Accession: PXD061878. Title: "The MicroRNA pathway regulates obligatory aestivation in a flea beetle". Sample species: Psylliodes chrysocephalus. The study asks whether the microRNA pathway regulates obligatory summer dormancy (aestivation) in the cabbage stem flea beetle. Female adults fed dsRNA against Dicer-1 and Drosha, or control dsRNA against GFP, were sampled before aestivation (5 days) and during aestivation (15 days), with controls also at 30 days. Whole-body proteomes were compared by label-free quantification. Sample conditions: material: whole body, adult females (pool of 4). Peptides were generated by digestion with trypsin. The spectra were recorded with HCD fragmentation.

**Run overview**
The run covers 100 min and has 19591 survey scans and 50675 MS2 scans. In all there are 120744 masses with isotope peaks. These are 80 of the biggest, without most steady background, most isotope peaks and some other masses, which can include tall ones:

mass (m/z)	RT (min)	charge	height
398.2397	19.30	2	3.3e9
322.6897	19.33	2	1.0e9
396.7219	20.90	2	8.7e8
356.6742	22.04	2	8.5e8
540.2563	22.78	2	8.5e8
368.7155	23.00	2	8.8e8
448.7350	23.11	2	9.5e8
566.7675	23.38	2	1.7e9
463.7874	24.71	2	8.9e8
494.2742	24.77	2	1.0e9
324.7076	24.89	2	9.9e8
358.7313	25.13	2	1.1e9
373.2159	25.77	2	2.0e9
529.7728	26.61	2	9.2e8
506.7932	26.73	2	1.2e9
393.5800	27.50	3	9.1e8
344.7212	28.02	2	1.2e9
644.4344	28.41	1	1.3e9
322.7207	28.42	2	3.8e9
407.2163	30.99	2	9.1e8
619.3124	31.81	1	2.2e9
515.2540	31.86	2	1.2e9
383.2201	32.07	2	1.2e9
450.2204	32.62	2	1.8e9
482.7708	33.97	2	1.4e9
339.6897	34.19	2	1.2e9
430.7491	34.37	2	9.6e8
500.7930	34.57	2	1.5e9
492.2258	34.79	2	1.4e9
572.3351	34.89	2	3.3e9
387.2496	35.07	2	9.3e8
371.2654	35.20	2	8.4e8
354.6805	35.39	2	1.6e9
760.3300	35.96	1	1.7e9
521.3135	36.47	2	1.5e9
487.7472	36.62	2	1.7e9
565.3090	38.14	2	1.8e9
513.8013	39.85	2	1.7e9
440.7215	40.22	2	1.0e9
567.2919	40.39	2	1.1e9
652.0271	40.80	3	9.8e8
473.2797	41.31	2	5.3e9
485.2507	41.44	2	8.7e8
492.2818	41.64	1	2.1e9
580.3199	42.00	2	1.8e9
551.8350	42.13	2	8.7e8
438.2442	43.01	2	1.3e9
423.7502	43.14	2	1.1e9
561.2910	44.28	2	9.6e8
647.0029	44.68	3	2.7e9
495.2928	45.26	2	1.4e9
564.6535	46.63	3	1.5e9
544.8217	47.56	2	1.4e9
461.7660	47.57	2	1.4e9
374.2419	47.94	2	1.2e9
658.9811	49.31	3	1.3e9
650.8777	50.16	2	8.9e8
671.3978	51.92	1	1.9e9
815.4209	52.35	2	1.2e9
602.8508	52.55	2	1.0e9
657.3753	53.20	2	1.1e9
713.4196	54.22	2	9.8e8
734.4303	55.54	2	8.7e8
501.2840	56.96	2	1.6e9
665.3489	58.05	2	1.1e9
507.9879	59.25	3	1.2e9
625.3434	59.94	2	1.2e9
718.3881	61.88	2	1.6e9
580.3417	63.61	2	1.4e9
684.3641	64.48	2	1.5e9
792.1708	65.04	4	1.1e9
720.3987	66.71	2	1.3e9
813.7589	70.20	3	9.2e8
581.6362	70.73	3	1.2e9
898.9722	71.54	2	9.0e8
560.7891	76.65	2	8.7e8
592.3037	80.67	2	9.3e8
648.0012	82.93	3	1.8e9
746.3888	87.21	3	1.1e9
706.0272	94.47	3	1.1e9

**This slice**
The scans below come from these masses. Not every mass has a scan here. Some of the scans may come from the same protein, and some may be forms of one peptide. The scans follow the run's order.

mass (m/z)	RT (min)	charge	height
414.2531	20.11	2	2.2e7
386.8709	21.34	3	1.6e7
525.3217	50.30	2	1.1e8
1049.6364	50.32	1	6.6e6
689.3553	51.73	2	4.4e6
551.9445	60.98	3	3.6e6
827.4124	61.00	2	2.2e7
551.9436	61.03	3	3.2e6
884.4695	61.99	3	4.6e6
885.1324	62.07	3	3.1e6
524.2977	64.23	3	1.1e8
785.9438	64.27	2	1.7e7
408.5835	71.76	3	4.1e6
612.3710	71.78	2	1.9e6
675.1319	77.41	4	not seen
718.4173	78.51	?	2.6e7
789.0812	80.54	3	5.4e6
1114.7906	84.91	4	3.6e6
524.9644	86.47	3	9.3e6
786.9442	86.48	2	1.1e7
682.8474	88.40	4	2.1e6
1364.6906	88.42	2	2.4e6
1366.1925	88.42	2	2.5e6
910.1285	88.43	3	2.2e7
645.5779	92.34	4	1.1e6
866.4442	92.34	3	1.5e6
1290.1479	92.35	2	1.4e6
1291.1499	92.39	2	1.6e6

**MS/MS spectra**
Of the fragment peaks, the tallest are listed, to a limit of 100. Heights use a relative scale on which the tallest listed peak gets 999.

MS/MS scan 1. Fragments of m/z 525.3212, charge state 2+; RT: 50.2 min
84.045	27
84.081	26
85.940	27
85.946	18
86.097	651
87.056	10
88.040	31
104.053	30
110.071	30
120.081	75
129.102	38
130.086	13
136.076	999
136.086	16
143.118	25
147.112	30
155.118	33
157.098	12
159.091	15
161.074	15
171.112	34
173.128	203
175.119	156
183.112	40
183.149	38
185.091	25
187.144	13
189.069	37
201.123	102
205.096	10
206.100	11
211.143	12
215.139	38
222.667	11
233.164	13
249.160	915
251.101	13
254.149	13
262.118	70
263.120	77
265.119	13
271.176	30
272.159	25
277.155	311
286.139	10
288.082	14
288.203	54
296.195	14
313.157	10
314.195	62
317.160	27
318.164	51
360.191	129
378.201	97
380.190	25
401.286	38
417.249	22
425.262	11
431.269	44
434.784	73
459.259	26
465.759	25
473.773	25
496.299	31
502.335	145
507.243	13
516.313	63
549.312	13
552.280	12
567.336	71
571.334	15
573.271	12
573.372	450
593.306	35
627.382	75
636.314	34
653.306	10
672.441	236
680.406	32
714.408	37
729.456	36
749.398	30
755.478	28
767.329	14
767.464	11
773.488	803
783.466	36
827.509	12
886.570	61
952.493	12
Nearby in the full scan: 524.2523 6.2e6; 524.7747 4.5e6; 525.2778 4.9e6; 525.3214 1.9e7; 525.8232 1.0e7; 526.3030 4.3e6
Leading candidate: YLTVATILR, probability 0.99
Peak identities: y1+ = 175.119, y2+ = 288.203, y3+ = 401.286, y4+ = 502.335, y5+ = 573.372, y6+ = 672.441, y7+ = 773.488, y8+ = 886.570, b2+ = 277.155, b3+ = 378.201, y2-NH3+ = 271.176, y7-H2O+ = 755.478, y8-H2O++ = 434.784, b3-H2O+ = 360.191, b4-H2O+ = 459.259, a2+ = 249.160, p-H2O++ = 516.313, int. VA-CO = 143.118, int. VA = 171.112, int. TV-CO = 173.128, int. TV-H2O = 183.112, int. LT-CO = 187.144, int. TV = 201.123, int. LT = 215.139, int. TVA-H2O = 254.149, int. TVA = 272.159, immonium L/I = 86.097, immonium Y = 136.076
Further peaks fit a co-eluting peptide: LEHMAANILGDYSLAAHIR/4 at m/z 524.52, with b3+ = 380.190, y3+ = 425.262, y4+ = 496.299, y5+ = 567.336, b6+ = 653.306

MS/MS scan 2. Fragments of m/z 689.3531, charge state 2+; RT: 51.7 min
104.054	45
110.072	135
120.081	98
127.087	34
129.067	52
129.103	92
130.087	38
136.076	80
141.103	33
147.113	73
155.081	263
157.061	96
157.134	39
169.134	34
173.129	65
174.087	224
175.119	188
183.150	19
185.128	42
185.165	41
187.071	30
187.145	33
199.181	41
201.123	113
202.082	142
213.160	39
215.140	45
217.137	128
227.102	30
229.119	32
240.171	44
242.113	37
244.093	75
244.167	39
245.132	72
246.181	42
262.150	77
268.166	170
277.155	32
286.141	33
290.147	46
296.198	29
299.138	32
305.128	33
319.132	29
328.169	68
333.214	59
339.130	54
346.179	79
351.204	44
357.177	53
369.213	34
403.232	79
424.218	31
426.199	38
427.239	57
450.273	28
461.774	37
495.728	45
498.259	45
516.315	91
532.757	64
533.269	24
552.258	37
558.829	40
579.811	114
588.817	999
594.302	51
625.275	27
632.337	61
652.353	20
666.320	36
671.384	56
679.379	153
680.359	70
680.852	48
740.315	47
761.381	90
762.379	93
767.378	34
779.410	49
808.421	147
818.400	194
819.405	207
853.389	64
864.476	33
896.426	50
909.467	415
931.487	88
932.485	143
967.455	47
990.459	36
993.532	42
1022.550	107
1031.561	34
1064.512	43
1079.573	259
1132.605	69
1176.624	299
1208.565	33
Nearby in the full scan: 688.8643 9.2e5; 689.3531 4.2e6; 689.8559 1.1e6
Leading candidate: NSPGLTEYLLDR, probability 0.99
Peak identities: y1+ = 175.119, y2+ = 290.147, y3+ = 403.232, y4+ = 516.315, y5+ = 679.379, y6+ = 808.421, y7+ = 909.467, y8+ = 1022.550, y9+ = 1079.573, y10+ = 1176.624, y10++ = 588.817, y11++ = 632.337, b2+ = 202.082, b3+ = 299.138, y10-H2O++ = 579.811, b4-NH3+ = 339.130, a2+ = 174.087, int. PG-CO = 127.087, int. PG = 155.081, int. LT-CO = 187.145, int. LD-CO = 201.123, int. LT = 215.140, int. LD = 229.119, int. SPG = 242.113, int. PGL = 268.166, int. YL = 277.155, int. PGLT = 369.213, int. PGLTE = 498.259, immonium Y = 136.076

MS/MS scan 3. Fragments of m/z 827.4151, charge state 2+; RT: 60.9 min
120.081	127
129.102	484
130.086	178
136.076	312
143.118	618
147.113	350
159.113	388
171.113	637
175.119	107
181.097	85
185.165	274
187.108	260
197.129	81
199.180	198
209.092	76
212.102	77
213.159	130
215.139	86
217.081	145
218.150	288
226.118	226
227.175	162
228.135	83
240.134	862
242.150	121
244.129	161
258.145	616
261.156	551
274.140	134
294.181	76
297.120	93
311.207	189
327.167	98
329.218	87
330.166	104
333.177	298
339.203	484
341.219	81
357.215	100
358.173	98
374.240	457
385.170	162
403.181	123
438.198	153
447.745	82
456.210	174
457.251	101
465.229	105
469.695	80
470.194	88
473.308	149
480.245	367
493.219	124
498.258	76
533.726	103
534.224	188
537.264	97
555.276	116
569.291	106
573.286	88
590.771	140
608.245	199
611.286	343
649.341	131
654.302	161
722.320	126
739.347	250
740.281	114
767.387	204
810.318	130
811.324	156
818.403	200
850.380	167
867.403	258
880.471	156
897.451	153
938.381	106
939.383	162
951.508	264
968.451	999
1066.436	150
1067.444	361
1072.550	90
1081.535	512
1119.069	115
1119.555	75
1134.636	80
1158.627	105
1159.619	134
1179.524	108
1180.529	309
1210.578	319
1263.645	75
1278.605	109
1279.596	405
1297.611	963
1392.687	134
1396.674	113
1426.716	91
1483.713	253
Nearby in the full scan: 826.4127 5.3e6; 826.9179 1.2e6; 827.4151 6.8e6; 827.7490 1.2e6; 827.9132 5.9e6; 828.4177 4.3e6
Leading candidate: AVSVSEITQQMFDAK, probability 0.99
Peak identities: y1+ = 147.113, y2+ = 218.150, y3+ = 333.177, y4+ = 480.245, y5+ = 611.286, y6+ = 739.347, y7+ = 867.403, y8+ = 968.451, y9+ = 1081.535, y10+ = 1210.578, y11+ = 1297.611, y12+ = 1396.674, y13+ = 1483.713, b2+ = 171.113, b3+ = 258.145, b4+ = 357.215, b6+ = 573.286, y1-H2O+ = 129.102, y1-NH3+ = 130.086, y6-NH3+ = 722.320, y7-NH3+ = 850.380, y11-H2O+ = 1279.596, b3-H2O+ = 240.134, b4-H2O+ = 339.203, b6-H2O+ = 555.276, a2+ = 143.118, a4+ = 329.218, p-H2O++ = 818.403, int. VS-CO = 159.113, int. VS = 187.108, int. IT-H2O = 197.129, int. IT = 215.139, int. SE = 217.081, int. SVS = 274.140, int. SEI = 330.166, int. TQQ = 358.173, int. SVSE = 403.181, immonium F = 120.081

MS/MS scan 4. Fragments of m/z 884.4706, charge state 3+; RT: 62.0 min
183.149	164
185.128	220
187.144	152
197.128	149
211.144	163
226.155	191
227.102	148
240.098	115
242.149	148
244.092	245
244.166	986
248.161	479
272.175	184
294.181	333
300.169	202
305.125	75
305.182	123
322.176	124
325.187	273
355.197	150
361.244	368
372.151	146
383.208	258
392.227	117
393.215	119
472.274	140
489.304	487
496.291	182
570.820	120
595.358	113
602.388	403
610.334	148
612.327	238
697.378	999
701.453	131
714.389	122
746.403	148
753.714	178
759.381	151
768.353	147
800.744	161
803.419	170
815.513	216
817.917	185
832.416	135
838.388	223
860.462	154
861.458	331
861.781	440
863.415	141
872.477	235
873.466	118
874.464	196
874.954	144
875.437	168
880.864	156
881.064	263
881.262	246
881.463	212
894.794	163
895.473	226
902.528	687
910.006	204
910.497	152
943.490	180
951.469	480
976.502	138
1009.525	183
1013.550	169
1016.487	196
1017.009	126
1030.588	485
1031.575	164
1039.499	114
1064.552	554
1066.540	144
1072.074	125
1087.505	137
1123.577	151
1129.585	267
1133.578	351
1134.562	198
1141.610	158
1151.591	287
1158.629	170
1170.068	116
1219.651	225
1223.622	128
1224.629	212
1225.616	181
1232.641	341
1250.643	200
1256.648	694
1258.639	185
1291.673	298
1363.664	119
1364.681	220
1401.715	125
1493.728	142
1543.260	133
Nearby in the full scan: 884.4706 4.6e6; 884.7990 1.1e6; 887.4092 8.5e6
Leading candidate: ALNC[Carbamidomethyl]LEHLLSVNEQQSNVIQITK, probability 0.90
Peak identities: y2+ = 248.161, y3+ = 361.244, y4+ = 489.304, y5+ = 602.388, y6+ = 701.453, y7+ = 815.513, y8+ = 902.528, y9+ = 1030.588, y10+ = 1158.629, y12+ = 1401.715, b2+ = 185.128, b7+ = 838.388, b8+ = 951.469, b9+ = 1064.552, b10+ = 1151.591, b11+ = 1250.643, b12+ = 1364.681, b13+ = 1493.728, b15++ = 875.437, y4-NH3+ = 472.274, y9-NH3+ = 1013.550, y10-NH3+ = 1141.610, y10-H2O++ = 570.820, y21-NH3++ = 1225.616, b10-H2O+ = 1133.578, b10-NH3+ = 1134.562, b11-H2O+ = 1232.641, b18-H2O++ = 1016.487, b18-NH3++ = 1017.009, int. NEQ = 372.151

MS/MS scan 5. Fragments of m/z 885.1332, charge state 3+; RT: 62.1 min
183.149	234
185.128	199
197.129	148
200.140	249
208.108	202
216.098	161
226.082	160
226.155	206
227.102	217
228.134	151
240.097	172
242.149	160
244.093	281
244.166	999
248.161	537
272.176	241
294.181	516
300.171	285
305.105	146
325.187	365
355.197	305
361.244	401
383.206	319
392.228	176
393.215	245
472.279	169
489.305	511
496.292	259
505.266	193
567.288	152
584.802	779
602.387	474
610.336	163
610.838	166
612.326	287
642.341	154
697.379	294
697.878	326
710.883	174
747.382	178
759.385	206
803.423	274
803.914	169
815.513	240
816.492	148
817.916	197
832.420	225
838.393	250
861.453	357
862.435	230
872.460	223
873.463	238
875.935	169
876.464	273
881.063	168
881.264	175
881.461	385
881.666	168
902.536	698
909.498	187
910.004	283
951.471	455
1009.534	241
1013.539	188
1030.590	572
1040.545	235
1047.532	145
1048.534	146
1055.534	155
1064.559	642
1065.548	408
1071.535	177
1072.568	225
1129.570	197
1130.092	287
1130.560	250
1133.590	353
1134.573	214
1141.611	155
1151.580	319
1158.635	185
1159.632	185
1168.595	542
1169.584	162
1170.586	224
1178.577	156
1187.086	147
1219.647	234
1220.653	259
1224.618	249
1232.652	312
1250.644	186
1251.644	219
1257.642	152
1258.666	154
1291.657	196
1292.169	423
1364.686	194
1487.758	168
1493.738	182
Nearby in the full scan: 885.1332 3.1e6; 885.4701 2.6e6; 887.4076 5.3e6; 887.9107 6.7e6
Leading candidate: ALNC[Carbamidomethyl]LEHLLSVNEQQSNVIQITK isolated at M+2, probability 0.98
Peak identities: y2+ = 248.161, y3+ = 361.244, y4+ = 489.305, y5+ = 602.387, y7+ = 815.513, y8+ = 902.536, y9+ = 1030.590, y10+ = 1158.635, y18++ = 1040.545, b2+ = 185.128, b7+ = 838.393, b8+ = 951.471, b9+ = 1064.559, b10+ = 1151.580, b11+ = 1250.644, b12+ = 1364.686, b13+ = 1493.738, b13++ = 747.382, y4-NH3+ = 472.279, y10-NH3+ = 1141.611, y20-NH3++ = 1168.595, b9-NH3+ = 1047.532, b10-H2O+ = 1133.590, b10-NH3+ = 1134.573, b10-H2O++ = 567.288, b11-H2O+ = 1232.652, b9-NH3+ isotope = 1048.534, y10+ isotope = 1159.632, b11+ isotope = 1251.644

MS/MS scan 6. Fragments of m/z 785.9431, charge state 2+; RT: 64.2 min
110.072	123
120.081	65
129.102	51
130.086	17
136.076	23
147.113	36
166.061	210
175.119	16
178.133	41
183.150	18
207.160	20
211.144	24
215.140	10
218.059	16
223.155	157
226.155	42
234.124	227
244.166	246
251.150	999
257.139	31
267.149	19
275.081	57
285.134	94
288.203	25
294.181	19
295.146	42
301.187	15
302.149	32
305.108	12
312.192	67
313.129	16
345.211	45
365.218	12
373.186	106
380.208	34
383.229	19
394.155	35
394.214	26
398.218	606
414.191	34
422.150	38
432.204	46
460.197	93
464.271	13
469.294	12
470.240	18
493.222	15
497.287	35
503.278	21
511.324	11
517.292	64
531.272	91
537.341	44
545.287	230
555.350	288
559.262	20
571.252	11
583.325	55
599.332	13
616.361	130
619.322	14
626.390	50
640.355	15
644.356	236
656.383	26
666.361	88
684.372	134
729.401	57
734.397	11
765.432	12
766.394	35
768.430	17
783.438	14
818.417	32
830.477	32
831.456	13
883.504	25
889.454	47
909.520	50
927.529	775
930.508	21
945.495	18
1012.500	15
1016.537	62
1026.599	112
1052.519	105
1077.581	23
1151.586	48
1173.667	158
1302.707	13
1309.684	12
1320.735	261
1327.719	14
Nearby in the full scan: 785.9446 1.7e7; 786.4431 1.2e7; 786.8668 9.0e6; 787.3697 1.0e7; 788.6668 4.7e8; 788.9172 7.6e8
Leading candidate: LHFFVPGFAPLTPK, probability 0.99
Peak identities: y1+ = 147.113, y2+ = 244.166, y3+ = 345.211, y5+ = 555.350, y6+ = 626.390, y8+ = 830.477, y9+ = 927.529, y9++ = 464.271, y10+ = 1026.599, y11+ = 1173.667, y12+ = 1320.735, y13++ = 729.401, b2+ = 251.150, b3+ = 398.218, b4+ = 545.287, b5+ = 644.356, b8+ = 945.495, b9+ = 1016.537, b12+ = 1327.719, y1-H2O+ = 129.102, y1-NH3+ = 130.086, y2-H2O+ = 226.155, y5-H2O+ = 537.341, y9-H2O+ = 909.520, b3-H2O+ = 380.208, a2+ = 223.155, a4+ = 517.292, a5+ = 616.361, int. PL-CO = 183.150, int. PL = 211.144, int. LT = 215.140, int. HF-CO = 257.139, int. FF-CO = 267.149, int. HF = 285.134, int. PLT-H2O = 294.181, int. FF = 295.146, int. PGF = 302.149, int. PLT = 312.192, int. PGFA = 373.186, int. APLT = 383.229, int. FFV = 394.214, int. HFF = 432.204, int. PGFAP = 470.240, int. HFFV = 531.272, int. PGFAPL = 583.325, immonium H = 110.072, immonium F = 120.081

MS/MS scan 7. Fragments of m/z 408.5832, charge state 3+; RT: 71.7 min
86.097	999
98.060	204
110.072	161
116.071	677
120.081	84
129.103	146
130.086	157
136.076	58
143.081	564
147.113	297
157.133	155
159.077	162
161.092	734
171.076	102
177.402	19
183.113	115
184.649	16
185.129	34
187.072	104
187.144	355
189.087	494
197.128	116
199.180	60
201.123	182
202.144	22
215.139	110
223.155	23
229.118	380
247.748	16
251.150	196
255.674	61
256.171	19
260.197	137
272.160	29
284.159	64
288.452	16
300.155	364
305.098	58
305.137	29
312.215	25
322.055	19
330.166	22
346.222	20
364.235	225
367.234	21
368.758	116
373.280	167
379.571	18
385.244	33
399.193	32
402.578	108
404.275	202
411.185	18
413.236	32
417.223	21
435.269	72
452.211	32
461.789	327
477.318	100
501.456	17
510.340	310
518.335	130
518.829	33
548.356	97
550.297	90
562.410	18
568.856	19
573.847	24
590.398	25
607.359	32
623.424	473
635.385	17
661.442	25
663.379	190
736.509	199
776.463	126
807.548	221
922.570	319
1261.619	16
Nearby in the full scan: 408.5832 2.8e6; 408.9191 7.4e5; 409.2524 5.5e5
Leading candidate: STLDAILHLLK, probability 0.99
Peak identities: y1+ = 147.113, y2+ = 260.197, y3+ = 373.280, y3++ = 187.144, y4+ = 510.340, y4++ = 255.674, y5+ = 623.424, y5++ = 312.215, y6+ = 736.509, y6++ = 368.758, y7+ = 807.548, y7++ = 404.275, y8+ = 922.570, y8++ = 461.789, y9++ = 518.335, y10++ = 568.856, y10+++ = 379.571, b2+ = 189.087, y1-H2O+ = 129.103, y1-NH3+ = 130.086, b2-H2O+ = 171.076, b3-H2O+ = 284.159, a2+ = 161.092, p-H2O+++ = 402.578, int. AI-CO = 157.133, int. DA-CO = 159.077, int. AI = 185.129, int. DA = 187.072, int. TL-H2O = 197.128, int. LD-CO = 201.123, int. TL = 215.139, int. LH-CO = 223.155, int. LD = 229.118, int. LH = 251.150, int. LDA = 300.155, int. TLD = 330.166, int. ILH = 364.235, int. AILH = 435.269, int. ILHL = 477.318, immonium L/I = 86.097, immonium H = 110.072

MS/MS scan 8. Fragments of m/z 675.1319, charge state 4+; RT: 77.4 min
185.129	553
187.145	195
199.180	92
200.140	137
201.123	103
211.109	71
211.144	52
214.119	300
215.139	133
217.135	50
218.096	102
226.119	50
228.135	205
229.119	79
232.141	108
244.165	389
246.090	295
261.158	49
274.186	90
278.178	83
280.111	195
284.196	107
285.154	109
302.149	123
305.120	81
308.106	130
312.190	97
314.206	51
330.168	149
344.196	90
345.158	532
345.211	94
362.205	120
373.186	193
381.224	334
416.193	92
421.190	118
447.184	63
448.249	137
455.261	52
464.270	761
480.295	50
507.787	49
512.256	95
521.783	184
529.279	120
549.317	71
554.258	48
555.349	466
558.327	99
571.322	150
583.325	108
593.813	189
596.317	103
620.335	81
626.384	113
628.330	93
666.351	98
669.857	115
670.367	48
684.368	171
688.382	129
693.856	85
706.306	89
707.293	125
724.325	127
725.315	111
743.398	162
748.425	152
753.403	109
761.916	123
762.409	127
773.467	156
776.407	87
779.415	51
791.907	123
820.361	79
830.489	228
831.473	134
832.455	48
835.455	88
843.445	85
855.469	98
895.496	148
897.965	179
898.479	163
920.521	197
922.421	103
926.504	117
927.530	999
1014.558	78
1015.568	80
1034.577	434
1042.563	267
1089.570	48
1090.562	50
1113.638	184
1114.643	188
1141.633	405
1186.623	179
Leading candidate: LAVNMVPFPRLHFFVPGFAPLTPK isolated at M+2, probability 0.99
Peak identities: y2+ = 244.165, y3+ = 345.211, y5+ = 555.349, y5++ = 278.178, y6+ = 626.384, y7+ = 773.467, y9+ = 927.530, y9++ = 464.270, y18++ = 1034.577, b2+ = 185.129, b3+ = 284.196, b5+ = 529.279, b12++ = 688.382, b13++ = 761.916, b14++ = 835.455, y9-H2O++ = 455.261, y15-NH3++ = 855.469, b5-NH3+ = 512.256, b13-NH3++ = 753.403, p-NH3++++ = 670.367, int. AVN = 285.154, int. PGF = 302.149, int. PLT = 312.190, int. VPF = 344.196, int. VNM = 345.158, int. PGFA = 373.186, int. AVNM = 416.193, int. PGFAPL = 583.325, int. PFPRLH = 748.425

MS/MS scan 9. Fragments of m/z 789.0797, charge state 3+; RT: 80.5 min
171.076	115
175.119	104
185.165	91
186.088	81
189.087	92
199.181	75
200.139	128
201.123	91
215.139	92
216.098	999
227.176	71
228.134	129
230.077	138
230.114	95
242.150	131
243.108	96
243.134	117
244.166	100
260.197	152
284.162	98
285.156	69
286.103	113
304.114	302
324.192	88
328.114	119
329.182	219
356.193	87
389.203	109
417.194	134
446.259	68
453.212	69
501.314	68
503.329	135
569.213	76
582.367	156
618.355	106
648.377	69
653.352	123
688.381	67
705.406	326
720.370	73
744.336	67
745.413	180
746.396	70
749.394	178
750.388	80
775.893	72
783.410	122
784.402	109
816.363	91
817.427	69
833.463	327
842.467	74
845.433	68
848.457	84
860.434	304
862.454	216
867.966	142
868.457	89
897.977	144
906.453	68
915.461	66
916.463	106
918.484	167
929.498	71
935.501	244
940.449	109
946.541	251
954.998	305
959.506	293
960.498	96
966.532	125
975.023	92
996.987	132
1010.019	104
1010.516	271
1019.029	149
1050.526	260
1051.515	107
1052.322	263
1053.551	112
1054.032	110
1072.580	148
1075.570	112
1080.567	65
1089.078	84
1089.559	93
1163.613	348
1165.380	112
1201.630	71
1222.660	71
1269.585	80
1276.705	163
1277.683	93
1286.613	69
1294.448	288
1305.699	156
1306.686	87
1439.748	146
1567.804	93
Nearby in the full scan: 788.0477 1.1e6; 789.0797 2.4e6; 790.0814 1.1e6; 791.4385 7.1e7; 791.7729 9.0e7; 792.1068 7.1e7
Leading candidate: STDILTHFLEELNNHDILLK, probability 0.90
Peak identities: y2+ = 260.197, y8+ = 966.532, y14++ = 867.966, y15++ = 918.484, y16++ = 975.023, y18++ = 1089.078, b2+ = 189.087, b3+ = 304.114, b4+ = 417.194, b8+ = 915.461, b11+ = 1286.613, b16++ = 940.449, b17++ = 996.987, y18-NH3++ = 1080.567, b2-H2O+ = 171.076, b3-H2O+ = 286.103, b7-H2O+ = 750.388, b9-H2O+ = 1010.516, a4+ = 389.203, p-NH3+++ = 783.410
Further peaks fit a co-eluting peptide: VLGLHFIGPNAGEIIQGFAAAIR/3 at m/z 788.78, with y1+ = 175.119, y5+ = 501.314, y7+ = 705.406, y8+ = 833.463, y9+ = 946.541, b13+ = 1305.699

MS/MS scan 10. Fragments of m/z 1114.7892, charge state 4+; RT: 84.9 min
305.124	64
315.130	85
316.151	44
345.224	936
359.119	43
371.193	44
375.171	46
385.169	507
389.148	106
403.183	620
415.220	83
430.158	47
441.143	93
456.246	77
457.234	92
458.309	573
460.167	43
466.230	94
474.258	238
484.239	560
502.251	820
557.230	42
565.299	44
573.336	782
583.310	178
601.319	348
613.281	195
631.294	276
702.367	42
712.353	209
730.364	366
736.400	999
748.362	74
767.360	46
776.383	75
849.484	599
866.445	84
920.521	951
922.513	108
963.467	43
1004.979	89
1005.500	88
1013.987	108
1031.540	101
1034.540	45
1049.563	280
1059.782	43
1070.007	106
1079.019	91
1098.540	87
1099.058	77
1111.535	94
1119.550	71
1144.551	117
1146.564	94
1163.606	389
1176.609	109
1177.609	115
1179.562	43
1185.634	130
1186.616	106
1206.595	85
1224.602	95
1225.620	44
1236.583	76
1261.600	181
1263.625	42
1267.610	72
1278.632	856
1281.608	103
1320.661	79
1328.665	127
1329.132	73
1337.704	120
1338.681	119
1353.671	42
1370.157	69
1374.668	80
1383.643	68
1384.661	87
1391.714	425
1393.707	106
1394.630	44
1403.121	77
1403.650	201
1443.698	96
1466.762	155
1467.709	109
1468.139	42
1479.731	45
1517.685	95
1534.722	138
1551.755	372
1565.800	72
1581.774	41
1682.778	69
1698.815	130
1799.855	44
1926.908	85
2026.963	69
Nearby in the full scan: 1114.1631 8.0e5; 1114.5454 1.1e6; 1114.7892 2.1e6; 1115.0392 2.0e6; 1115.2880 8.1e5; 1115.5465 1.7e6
Leading candidate: VSDTVVEPYNATLSVHQLIENTDETFC[Carbamidomethyl]IDNEALYDIGIR isolated at M+2, probability 0.45; alternatively VSDTVVEPYN[Deamidated]ATLSVHQLIENTDETFC[Carbamidomethyl]IDNEALYDIGIR isolated at M+1, probability 0.30; alternatively VSDTVVEPYNATLSVHQLIEN[Deamidated]TDETFC[Carbamidomethyl]IDNEALYDIGIR isolated at M+1, probability 0.05; alternatively VSDTVVEPYNATLSVHQ[Deamidated]LIENTDETFC[Carbamidomethyl]IDNEALYDIGIR isolated at M+1, probability 0.05
Peak identities for the first candidate: y3+ = 345.224, y4+ = 458.309, y5+ = 573.336, y6+ = 736.400, y7+ = 849.484, y8+ = 920.521, y9+ = 1049.563, y10+ = 1163.606, y11+ = 1278.632, y12+ = 1391.714, y13+ = 1551.755, y13++ = 776.383, y14+ = 1698.815, y15+ = 1799.855, b4+ = 403.183, b5+ = 502.251, b6+ = 601.319, b7+ = 730.364, b23++ = 1263.625, y11-NH3+ = 1261.600, y13-NH3+ = 1534.722, b4-H2O+ = 385.169, b5-H2O+ = 484.239, b6-H2O+ = 583.310, b7-H2O+ = 712.353, b25-NH3++ = 1370.157, b26-NH3++ = 1443.698, a5+ = 474.258, a7+ = 702.367, int. NEA = 315.130, int. DTV = 316.151, int. DNE = 359.119, int. C[Carbamidomethyl]ID = 389.148, int. DTVV = 415.220, int. DNEA = 430.158, int. ENTD = 460.167

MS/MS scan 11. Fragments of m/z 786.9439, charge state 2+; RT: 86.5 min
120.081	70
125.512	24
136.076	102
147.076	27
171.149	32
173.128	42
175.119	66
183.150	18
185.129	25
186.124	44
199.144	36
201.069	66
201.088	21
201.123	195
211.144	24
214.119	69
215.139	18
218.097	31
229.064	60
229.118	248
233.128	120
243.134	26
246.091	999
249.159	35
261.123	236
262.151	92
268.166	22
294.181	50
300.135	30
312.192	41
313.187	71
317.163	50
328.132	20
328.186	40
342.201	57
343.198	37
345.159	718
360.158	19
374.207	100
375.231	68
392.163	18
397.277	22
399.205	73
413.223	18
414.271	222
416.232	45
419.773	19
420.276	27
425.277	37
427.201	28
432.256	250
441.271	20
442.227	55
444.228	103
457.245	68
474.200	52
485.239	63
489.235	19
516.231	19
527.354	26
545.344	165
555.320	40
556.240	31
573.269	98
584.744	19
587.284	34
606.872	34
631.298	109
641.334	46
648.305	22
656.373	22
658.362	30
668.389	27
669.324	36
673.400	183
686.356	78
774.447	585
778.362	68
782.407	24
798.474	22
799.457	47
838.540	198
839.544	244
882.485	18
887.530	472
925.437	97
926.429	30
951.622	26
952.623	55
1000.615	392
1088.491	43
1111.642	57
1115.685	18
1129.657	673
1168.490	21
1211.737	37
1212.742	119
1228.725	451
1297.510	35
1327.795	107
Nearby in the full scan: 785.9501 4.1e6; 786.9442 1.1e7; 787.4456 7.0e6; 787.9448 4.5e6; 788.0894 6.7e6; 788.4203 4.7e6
Leading candidate: MNVVELLTQLGLSR, probability 0.99
Peak identities: y1+ = 175.119, y2+ = 262.151, y3+ = 375.231, y4+ = 432.256, y5+ = 545.344, y6+ = 673.400, y7+ = 774.447, y8+ = 887.530, y9+ = 1000.615, y10+ = 1129.657, y11+ = 1228.725, y12+ = 1327.795, b2+ = 246.091, b3+ = 345.159, b4+ = 444.228, b5+ = 573.269, b6+ = 686.356, y6-NH3+ = 656.373, y10-H2O+ = 1111.642, b2-NH3+ = 229.064, b3-NH3+ = 328.132, b4-NH3+ = 427.201, b5-NH3+ = 556.240, b6-NH3+ = 669.324, b7-NH3+ = 782.407, a2+ = 218.097, a3+ = 317.163, a4+ = 416.232, a6+ = 658.362, int. VV-CO = 171.149, int. LS-CO = 173.128, int. NV-CO = 186.124, int. VV = 199.144, int. LS = 201.123, int. NV = 214.119, int. LT = 215.139, int. VE = 229.118, int. EL = 243.134, int. NVV = 313.187, int. VVE = 328.186, int. VEL = 342.201, int. LTQ = 343.198, int. VVEL = 441.271, int. NVVE = 442.227

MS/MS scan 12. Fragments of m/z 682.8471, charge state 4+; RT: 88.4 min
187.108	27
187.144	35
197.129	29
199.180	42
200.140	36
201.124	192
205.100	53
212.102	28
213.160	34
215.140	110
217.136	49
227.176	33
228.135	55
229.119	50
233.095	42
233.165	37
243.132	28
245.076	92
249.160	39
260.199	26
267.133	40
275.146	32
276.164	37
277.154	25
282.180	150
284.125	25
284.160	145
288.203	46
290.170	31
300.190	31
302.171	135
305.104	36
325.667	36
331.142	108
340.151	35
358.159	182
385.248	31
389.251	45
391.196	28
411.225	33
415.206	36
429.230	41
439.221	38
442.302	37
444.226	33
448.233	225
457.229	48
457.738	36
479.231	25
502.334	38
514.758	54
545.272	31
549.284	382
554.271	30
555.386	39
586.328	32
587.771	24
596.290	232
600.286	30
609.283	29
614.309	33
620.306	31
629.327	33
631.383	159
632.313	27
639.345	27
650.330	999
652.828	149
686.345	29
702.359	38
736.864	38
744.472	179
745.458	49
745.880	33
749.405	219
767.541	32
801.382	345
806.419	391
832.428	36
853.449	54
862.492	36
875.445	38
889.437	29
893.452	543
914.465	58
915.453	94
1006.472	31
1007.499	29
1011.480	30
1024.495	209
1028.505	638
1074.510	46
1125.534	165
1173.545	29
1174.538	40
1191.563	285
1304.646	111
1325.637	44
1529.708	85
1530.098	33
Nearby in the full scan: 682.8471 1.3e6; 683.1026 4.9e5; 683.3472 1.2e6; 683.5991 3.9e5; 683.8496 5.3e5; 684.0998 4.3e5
Leading candidate: IPAPSYGDLNYLVSLTMSGVTTC[Carbamidomethyl]LR, probability 0.98
Peak identities: y2+ = 288.203, y3+ = 448.233, y4+ = 549.284, y4++ = 275.146, y5+ = 650.330, y5++ = 325.667, y6+ = 749.405, y7+ = 806.419, y8+ = 893.452, y9+ = 1024.495, y10+ = 1125.534, y12+ = 1325.637, b3+ = 282.180, b6+ = 629.327, b7+ = 686.345, b8+ = 801.382, b9+ = 914.465, b10+ = 1028.505, b11+ = 1191.563, b12+ = 1304.646, y5-H2O+ = 632.313, y8-H2O+ = 875.445, y9-H2O+ = 1006.472, y10-H2O++ = 554.271, b10-NH3+ = 1011.480, b11-H2O+ = 1173.545, b11-NH3+ = 1174.538, int. VS = 187.108, int. LT-CO = 187.144, int. LT-H2O = 197.129, int. LN-CO = 200.140, int. SL = 201.124, int. TM-CO = 205.100, int. LV = 213.160, int. LT = 215.140, int. LN = 228.135, int. DL = 229.119, int. TM = 233.095, int. YL-CO = 249.160, int. YL = 277.154, int. SLT-H2O = 284.160, int. LVS = 300.190, int. SLT = 302.171, int. LNY = 391.196

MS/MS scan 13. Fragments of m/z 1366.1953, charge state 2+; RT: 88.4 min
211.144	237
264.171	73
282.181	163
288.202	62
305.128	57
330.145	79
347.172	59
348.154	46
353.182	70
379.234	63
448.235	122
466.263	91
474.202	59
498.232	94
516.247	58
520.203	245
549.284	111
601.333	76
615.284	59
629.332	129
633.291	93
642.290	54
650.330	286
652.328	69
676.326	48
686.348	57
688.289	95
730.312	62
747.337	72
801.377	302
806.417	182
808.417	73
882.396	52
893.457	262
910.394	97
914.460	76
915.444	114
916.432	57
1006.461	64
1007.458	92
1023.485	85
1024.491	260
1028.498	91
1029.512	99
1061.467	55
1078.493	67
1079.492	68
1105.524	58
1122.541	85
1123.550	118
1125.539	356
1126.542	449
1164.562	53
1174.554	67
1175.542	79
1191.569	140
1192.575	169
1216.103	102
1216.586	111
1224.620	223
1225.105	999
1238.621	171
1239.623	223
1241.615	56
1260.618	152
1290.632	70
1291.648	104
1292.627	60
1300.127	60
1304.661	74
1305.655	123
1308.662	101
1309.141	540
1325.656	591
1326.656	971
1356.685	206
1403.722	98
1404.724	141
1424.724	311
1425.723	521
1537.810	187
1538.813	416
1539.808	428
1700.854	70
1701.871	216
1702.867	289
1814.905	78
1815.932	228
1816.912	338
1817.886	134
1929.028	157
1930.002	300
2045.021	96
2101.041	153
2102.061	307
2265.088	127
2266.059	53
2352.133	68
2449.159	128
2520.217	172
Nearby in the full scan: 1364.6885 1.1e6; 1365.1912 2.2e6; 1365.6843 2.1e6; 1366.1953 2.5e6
Leading candidate: IPAPSYGDLNYLVSLTMSGVTTC[Carbamidomethyl]LR isolated at M+3, probability 0.99
Peak identities: y2+ = 288.202, y3+ = 448.235, y4+ = 549.284, y5+ = 650.330, y7+ = 806.417, y8+ = 893.457, y9+ = 1024.491, y10+ = 1125.539, y11+ = 1238.621, y12+ = 1325.656, y13+ = 1424.724, y14+ = 1537.810, y15+ = 1700.854, y16+ = 1814.905, b2+ = 211.144, b3+ = 282.181, b4+ = 379.234, b5+ = 466.263, b6+ = 629.332, b7+ = 686.348, b8+ = 801.377, b9+ = 914.460, b10+ = 1028.498, b11+ = 1191.569, b12+ = 1304.661, b13+ = 1403.722, y9-NH3+ = 1007.458, y20-NH3++ = 1123.550, b3-H2O+ = 264.171, b11-NH3+ = 1174.554, a6+ = 601.333, int. PSY-H2O = 330.145, int. PSY = 348.154, int. PAPS = 353.182, int. PAPSY = 516.247, int. PSYGD = 520.203, int. PSYGDL = 633.291, y10+ isotope = 1126.542, b11+ isotope = 1192.575, y11+ isotope = 1239.623, b12+ isotope = 1305.655, y12+ isotope = 1326.656, b13+ isotope = 1404.724, y13+ isotope = 1425.723, y14+ isotope = 1538.813, y14+ 2nd isotope = 1539.808, y15+ isotope = 1701.871, y15+ 2nd isotope = 1702.867

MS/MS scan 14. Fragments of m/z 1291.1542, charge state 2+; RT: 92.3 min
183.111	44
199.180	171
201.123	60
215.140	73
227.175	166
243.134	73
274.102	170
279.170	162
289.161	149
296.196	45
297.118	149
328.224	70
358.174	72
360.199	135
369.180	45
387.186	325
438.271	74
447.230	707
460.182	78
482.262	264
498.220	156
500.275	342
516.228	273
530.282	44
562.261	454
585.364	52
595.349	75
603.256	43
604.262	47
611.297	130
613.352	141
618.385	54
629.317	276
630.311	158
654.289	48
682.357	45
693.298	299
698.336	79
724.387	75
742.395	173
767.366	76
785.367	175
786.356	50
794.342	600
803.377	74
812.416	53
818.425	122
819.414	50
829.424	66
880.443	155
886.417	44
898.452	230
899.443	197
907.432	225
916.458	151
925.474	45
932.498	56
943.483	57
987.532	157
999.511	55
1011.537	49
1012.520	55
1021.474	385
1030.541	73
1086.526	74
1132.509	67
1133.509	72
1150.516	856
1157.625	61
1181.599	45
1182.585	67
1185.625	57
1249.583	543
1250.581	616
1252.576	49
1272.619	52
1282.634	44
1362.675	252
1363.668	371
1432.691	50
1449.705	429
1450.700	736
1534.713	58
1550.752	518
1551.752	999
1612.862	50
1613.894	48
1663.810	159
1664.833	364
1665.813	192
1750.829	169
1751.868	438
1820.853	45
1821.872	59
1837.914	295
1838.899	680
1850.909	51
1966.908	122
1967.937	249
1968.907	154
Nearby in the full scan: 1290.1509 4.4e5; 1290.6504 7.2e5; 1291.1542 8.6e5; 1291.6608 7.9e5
Leading candidate: ILTGDLESSLTSLVENLTMDSANR isolated at M+2, probability 0.99
Peak identities: y2+ = 289.161, y3+ = 360.199, y4+ = 447.230, y5+ = 562.261, y6+ = 693.298, y7+ = 794.342, y8+ = 907.432, y9+ = 1021.474, y10+ = 1150.516, y11+ = 1249.583, y12+ = 1362.675, y13+ = 1449.705, y14+ = 1550.752, y15+ = 1663.810, y17+ = 1837.914, y18+ = 1966.908, b2+ = 227.175, b3+ = 328.224, b5+ = 500.275, b6+ = 613.352, b7+ = 742.395, b8+ = 829.424, b9+ = 916.458, y10-H2O+ = 1132.509, y10-NH3+ = 1133.509, y13-NH3+ = 1432.691, y14-NH3++ = 767.366, y17-NH3+ = 1820.853, b5-H2O+ = 482.262, b6-H2O+ = 595.349, b7-H2O+ = 724.387, b9-H2O+ = 898.452, b10-H2O+ = 1011.537, a2+ = 199.180, a6+ = 585.364, int. SL-H2O = 183.111, int. SL = 201.123, int. LT = 215.140, int. LE = 243.134, int. TGD = 274.102, int. LTGD = 387.186, y11+ isotope = 1250.581, y12+ isotope = 1363.668, y13+ isotope = 1450.700, y14+ isotope = 1551.752, y17-NH3+ isotope = 1821.872

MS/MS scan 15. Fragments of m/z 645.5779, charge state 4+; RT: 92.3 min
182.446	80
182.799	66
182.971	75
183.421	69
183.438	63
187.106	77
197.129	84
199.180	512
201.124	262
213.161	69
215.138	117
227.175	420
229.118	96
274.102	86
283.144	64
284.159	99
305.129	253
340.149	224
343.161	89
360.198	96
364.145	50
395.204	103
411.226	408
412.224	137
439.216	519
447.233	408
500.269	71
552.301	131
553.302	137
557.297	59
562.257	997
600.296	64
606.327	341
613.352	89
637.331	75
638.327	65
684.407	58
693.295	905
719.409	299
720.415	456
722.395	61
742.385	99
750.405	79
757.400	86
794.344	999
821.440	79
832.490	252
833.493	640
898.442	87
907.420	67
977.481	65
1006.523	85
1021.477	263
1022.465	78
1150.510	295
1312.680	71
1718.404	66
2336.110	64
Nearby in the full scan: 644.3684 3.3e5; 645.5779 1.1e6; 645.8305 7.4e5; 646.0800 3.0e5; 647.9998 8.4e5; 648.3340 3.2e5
Leading candidate: ILTGDLESSLTSLVENLTMDSANR, probability 0.99
Peak identities: y3+ = 360.198, y4+ = 447.233, y5+ = 562.257, y6+ = 693.295, y7+ = 794.344, y8+ = 907.420, y9+ = 1021.477, y10+ = 1150.510, b2+ = 227.175, b5+ = 500.269, b6+ = 613.352, y22-NH3+ = 2336.110, b9-H2O+ = 898.442, b13-H2O+ = 1312.680, a2+ = 199.180, int. LT-H2O = 197.129, int. SL = 201.124, int. LV = 213.161, int. LT = 215.138, int. DL = 229.118, int. TGD = 274.102, int. VEN = 343.161

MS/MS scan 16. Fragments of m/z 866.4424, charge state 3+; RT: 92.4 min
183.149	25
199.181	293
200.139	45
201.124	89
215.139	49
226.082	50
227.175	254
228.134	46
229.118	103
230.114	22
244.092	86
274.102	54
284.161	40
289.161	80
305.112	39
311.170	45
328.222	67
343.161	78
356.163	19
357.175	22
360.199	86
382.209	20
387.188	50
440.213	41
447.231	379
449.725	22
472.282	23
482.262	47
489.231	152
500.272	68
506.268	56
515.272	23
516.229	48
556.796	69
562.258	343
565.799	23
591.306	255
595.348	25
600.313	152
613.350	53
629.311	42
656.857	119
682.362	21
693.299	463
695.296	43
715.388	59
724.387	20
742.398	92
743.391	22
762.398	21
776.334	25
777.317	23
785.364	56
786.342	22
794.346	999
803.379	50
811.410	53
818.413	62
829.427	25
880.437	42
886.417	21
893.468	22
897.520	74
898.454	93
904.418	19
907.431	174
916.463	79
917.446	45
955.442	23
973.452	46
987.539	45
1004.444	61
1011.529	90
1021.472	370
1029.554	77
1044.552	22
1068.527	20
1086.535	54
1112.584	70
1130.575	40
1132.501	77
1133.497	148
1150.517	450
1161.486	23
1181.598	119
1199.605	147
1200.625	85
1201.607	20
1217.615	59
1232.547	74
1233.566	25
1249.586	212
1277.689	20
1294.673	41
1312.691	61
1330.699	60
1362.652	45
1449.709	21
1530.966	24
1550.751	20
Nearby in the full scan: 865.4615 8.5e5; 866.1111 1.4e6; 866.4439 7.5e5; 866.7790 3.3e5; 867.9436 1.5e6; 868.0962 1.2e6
Leading candidate: ILTGDLESSLTSLVENLTM[Oxidation]DSANR isolated at M+2, probability 0.85
Peak identities: y2+ = 289.161, y3+ = 360.199, y4+ = 447.231, y5+ = 562.258, b2+ = 227.175, b3+ = 328.222, b5+ = 500.272, b6+ = 613.350, b7+ = 742.398, b8+ = 829.427, b9+ = 916.463, b10+ = 1029.554, b11+ = 1130.575, b12+ = 1217.615, b13+ = 1330.699, b5-H2O+ = 482.262, b6-H2O+ = 595.348, b7-H2O+ = 724.387, b8-H2O+ = 811.410, b9-H2O+ = 898.454, b10-H2O+ = 1011.529, b11-H2O+ = 1112.584, b12-H2O+ = 1199.605, b13-H2O+ = 1312.691, a2+ = 199.181, int. TGD = 274.102, int. VEN = 343.161, int. ENL = 357.175, int. LTGD = 387.188

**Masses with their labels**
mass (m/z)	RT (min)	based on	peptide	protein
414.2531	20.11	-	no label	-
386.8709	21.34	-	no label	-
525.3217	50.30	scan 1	YLTVATILR	Tubulin beta chain (A0A9P0CFZ7)
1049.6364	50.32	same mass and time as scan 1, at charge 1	YLTVATILR	Tubulin beta chain (A0A9P0CFZ7)
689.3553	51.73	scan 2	NSPGLTEYLLDR	26S proteasome non-ATPase regulatory subunit 5 (A0A9P0GAH8)
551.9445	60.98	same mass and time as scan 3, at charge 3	AVSVSEITQQMFDAK	Tubulin beta chain (A0A9P0CFZ7)
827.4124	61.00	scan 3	AVSVSEITQQMFDAK	Tubulin beta chain (A0A9P0CFZ7)
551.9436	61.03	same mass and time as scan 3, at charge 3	AVSVSEITQQMFDAK	Tubulin beta chain (A0A9P0CFZ7)
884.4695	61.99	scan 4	ALNC[Carbamidomethyl]LEHLLSVNEQQSNVIQITK	26S proteasome non-ATPase regulatory subunit 5 (A0A9P0GAH8)
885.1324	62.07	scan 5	ALNC[Carbamidomethyl]LEHLLSVNEQQSNVIQITK isolated at M+2	26S proteasome non-ATPase regulatory subunit 5 (A0A9P0GAH8)
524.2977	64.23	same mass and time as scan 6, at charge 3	LHFFVPGFAPLTPK	Tubulin beta chain (A0A9P0CFZ7)
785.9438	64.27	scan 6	LHFFVPGFAPLTPK	Tubulin beta chain (A0A9P0CFZ7)
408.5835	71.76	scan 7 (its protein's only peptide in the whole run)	STLDAILHLLK	Peroxisomal membrane protein PMP34 (A0A9P0GHZ6) (rests on one peptide)
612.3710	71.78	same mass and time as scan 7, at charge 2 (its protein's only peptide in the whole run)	STLDAILHLLK	Peroxisomal membrane protein PMP34 (A0A9P0GHZ6) (rests on one peptide)
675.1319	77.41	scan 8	LAVNMVPFPRLHFFVPGFAPLTPK isolated at M+2	Tubulin beta chain (A0A9P0CFZ7)
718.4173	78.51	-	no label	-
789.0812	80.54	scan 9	STDILTHFLEELNNHDILLK	26S proteasome non-ATPase regulatory subunit 5 (A0A9P0GAH8)
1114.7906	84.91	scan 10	VSDTVVEPYNATLSVHQLIENTDETFC[Carbamidomethyl]IDNEALYDIGIR isolated at M+2 (uncertain)	Tubulin beta chain (A0A9P0CFZ7)
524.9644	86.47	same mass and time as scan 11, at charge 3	MNVVELLTQLGLSR	26S proteasome non-ATPase regulatory subunit 5 (A0A9P0GAH8)
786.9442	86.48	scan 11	MNVVELLTQLGLSR	26S proteasome non-ATPase regulatory subunit 5 (A0A9P0GAH8)
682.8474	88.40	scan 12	IPAPSYGDLNYLVSLTMSGVTTC[Carbamidomethyl]LR	Tubulin beta chain (A0A9P0CFZ7)
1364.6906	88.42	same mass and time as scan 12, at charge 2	IPAPSYGDLNYLVSLTMSGVTTC[Carbamidomethyl]LR	Tubulin beta chain (A0A9P0CFZ7)
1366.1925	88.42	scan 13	IPAPSYGDLNYLVSLTMSGVTTC[Carbamidomethyl]LR isolated at M+3	Tubulin beta chain (A0A9P0CFZ7)
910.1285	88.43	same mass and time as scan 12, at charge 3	IPAPSYGDLNYLVSLTMSGVTTC[Carbamidomethyl]LR	Tubulin beta chain (A0A9P0CFZ7)
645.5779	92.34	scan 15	ILTGDLESSLTSLVENLTMDSANR	ENTH domain-containing protein (A0A9P0G6V6)
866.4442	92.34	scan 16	ILTGDLESSLTSLVENLTM[Oxidation]DSANR isolated at M+2	ENTH domain-containing protein (A0A9P0G6V6)
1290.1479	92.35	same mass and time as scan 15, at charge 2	ILTGDLESSLTSLVENLTMDSANR	ENTH domain-containing protein (A0A9P0G6V6)
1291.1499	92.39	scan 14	ILTGDLESSLTSLVENLTMDSANR isolated at M+2	ENTH domain-containing protein (A0A9P0G6V6)

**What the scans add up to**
- Scans 1, 3, 6, 8, 10, 12 and 13: 6 peptides of Tubulin beta chain (PSYICH_LOCUS1766, A0A9P0CFZ7). These scans cover residues 175-213, 217-241, 253-276, 283-297 and 310-318 of its 449 residues.
- Scans 2, 4, 5, 9 and 11: 4 peptides of 26S proteasome non-ATPase regulatory subunit 5 (PSYICH_LOCUS7374, A0A9P0GAH8). These scans cover residues 219-252, 374-396 and 444-455 of its 511 residues.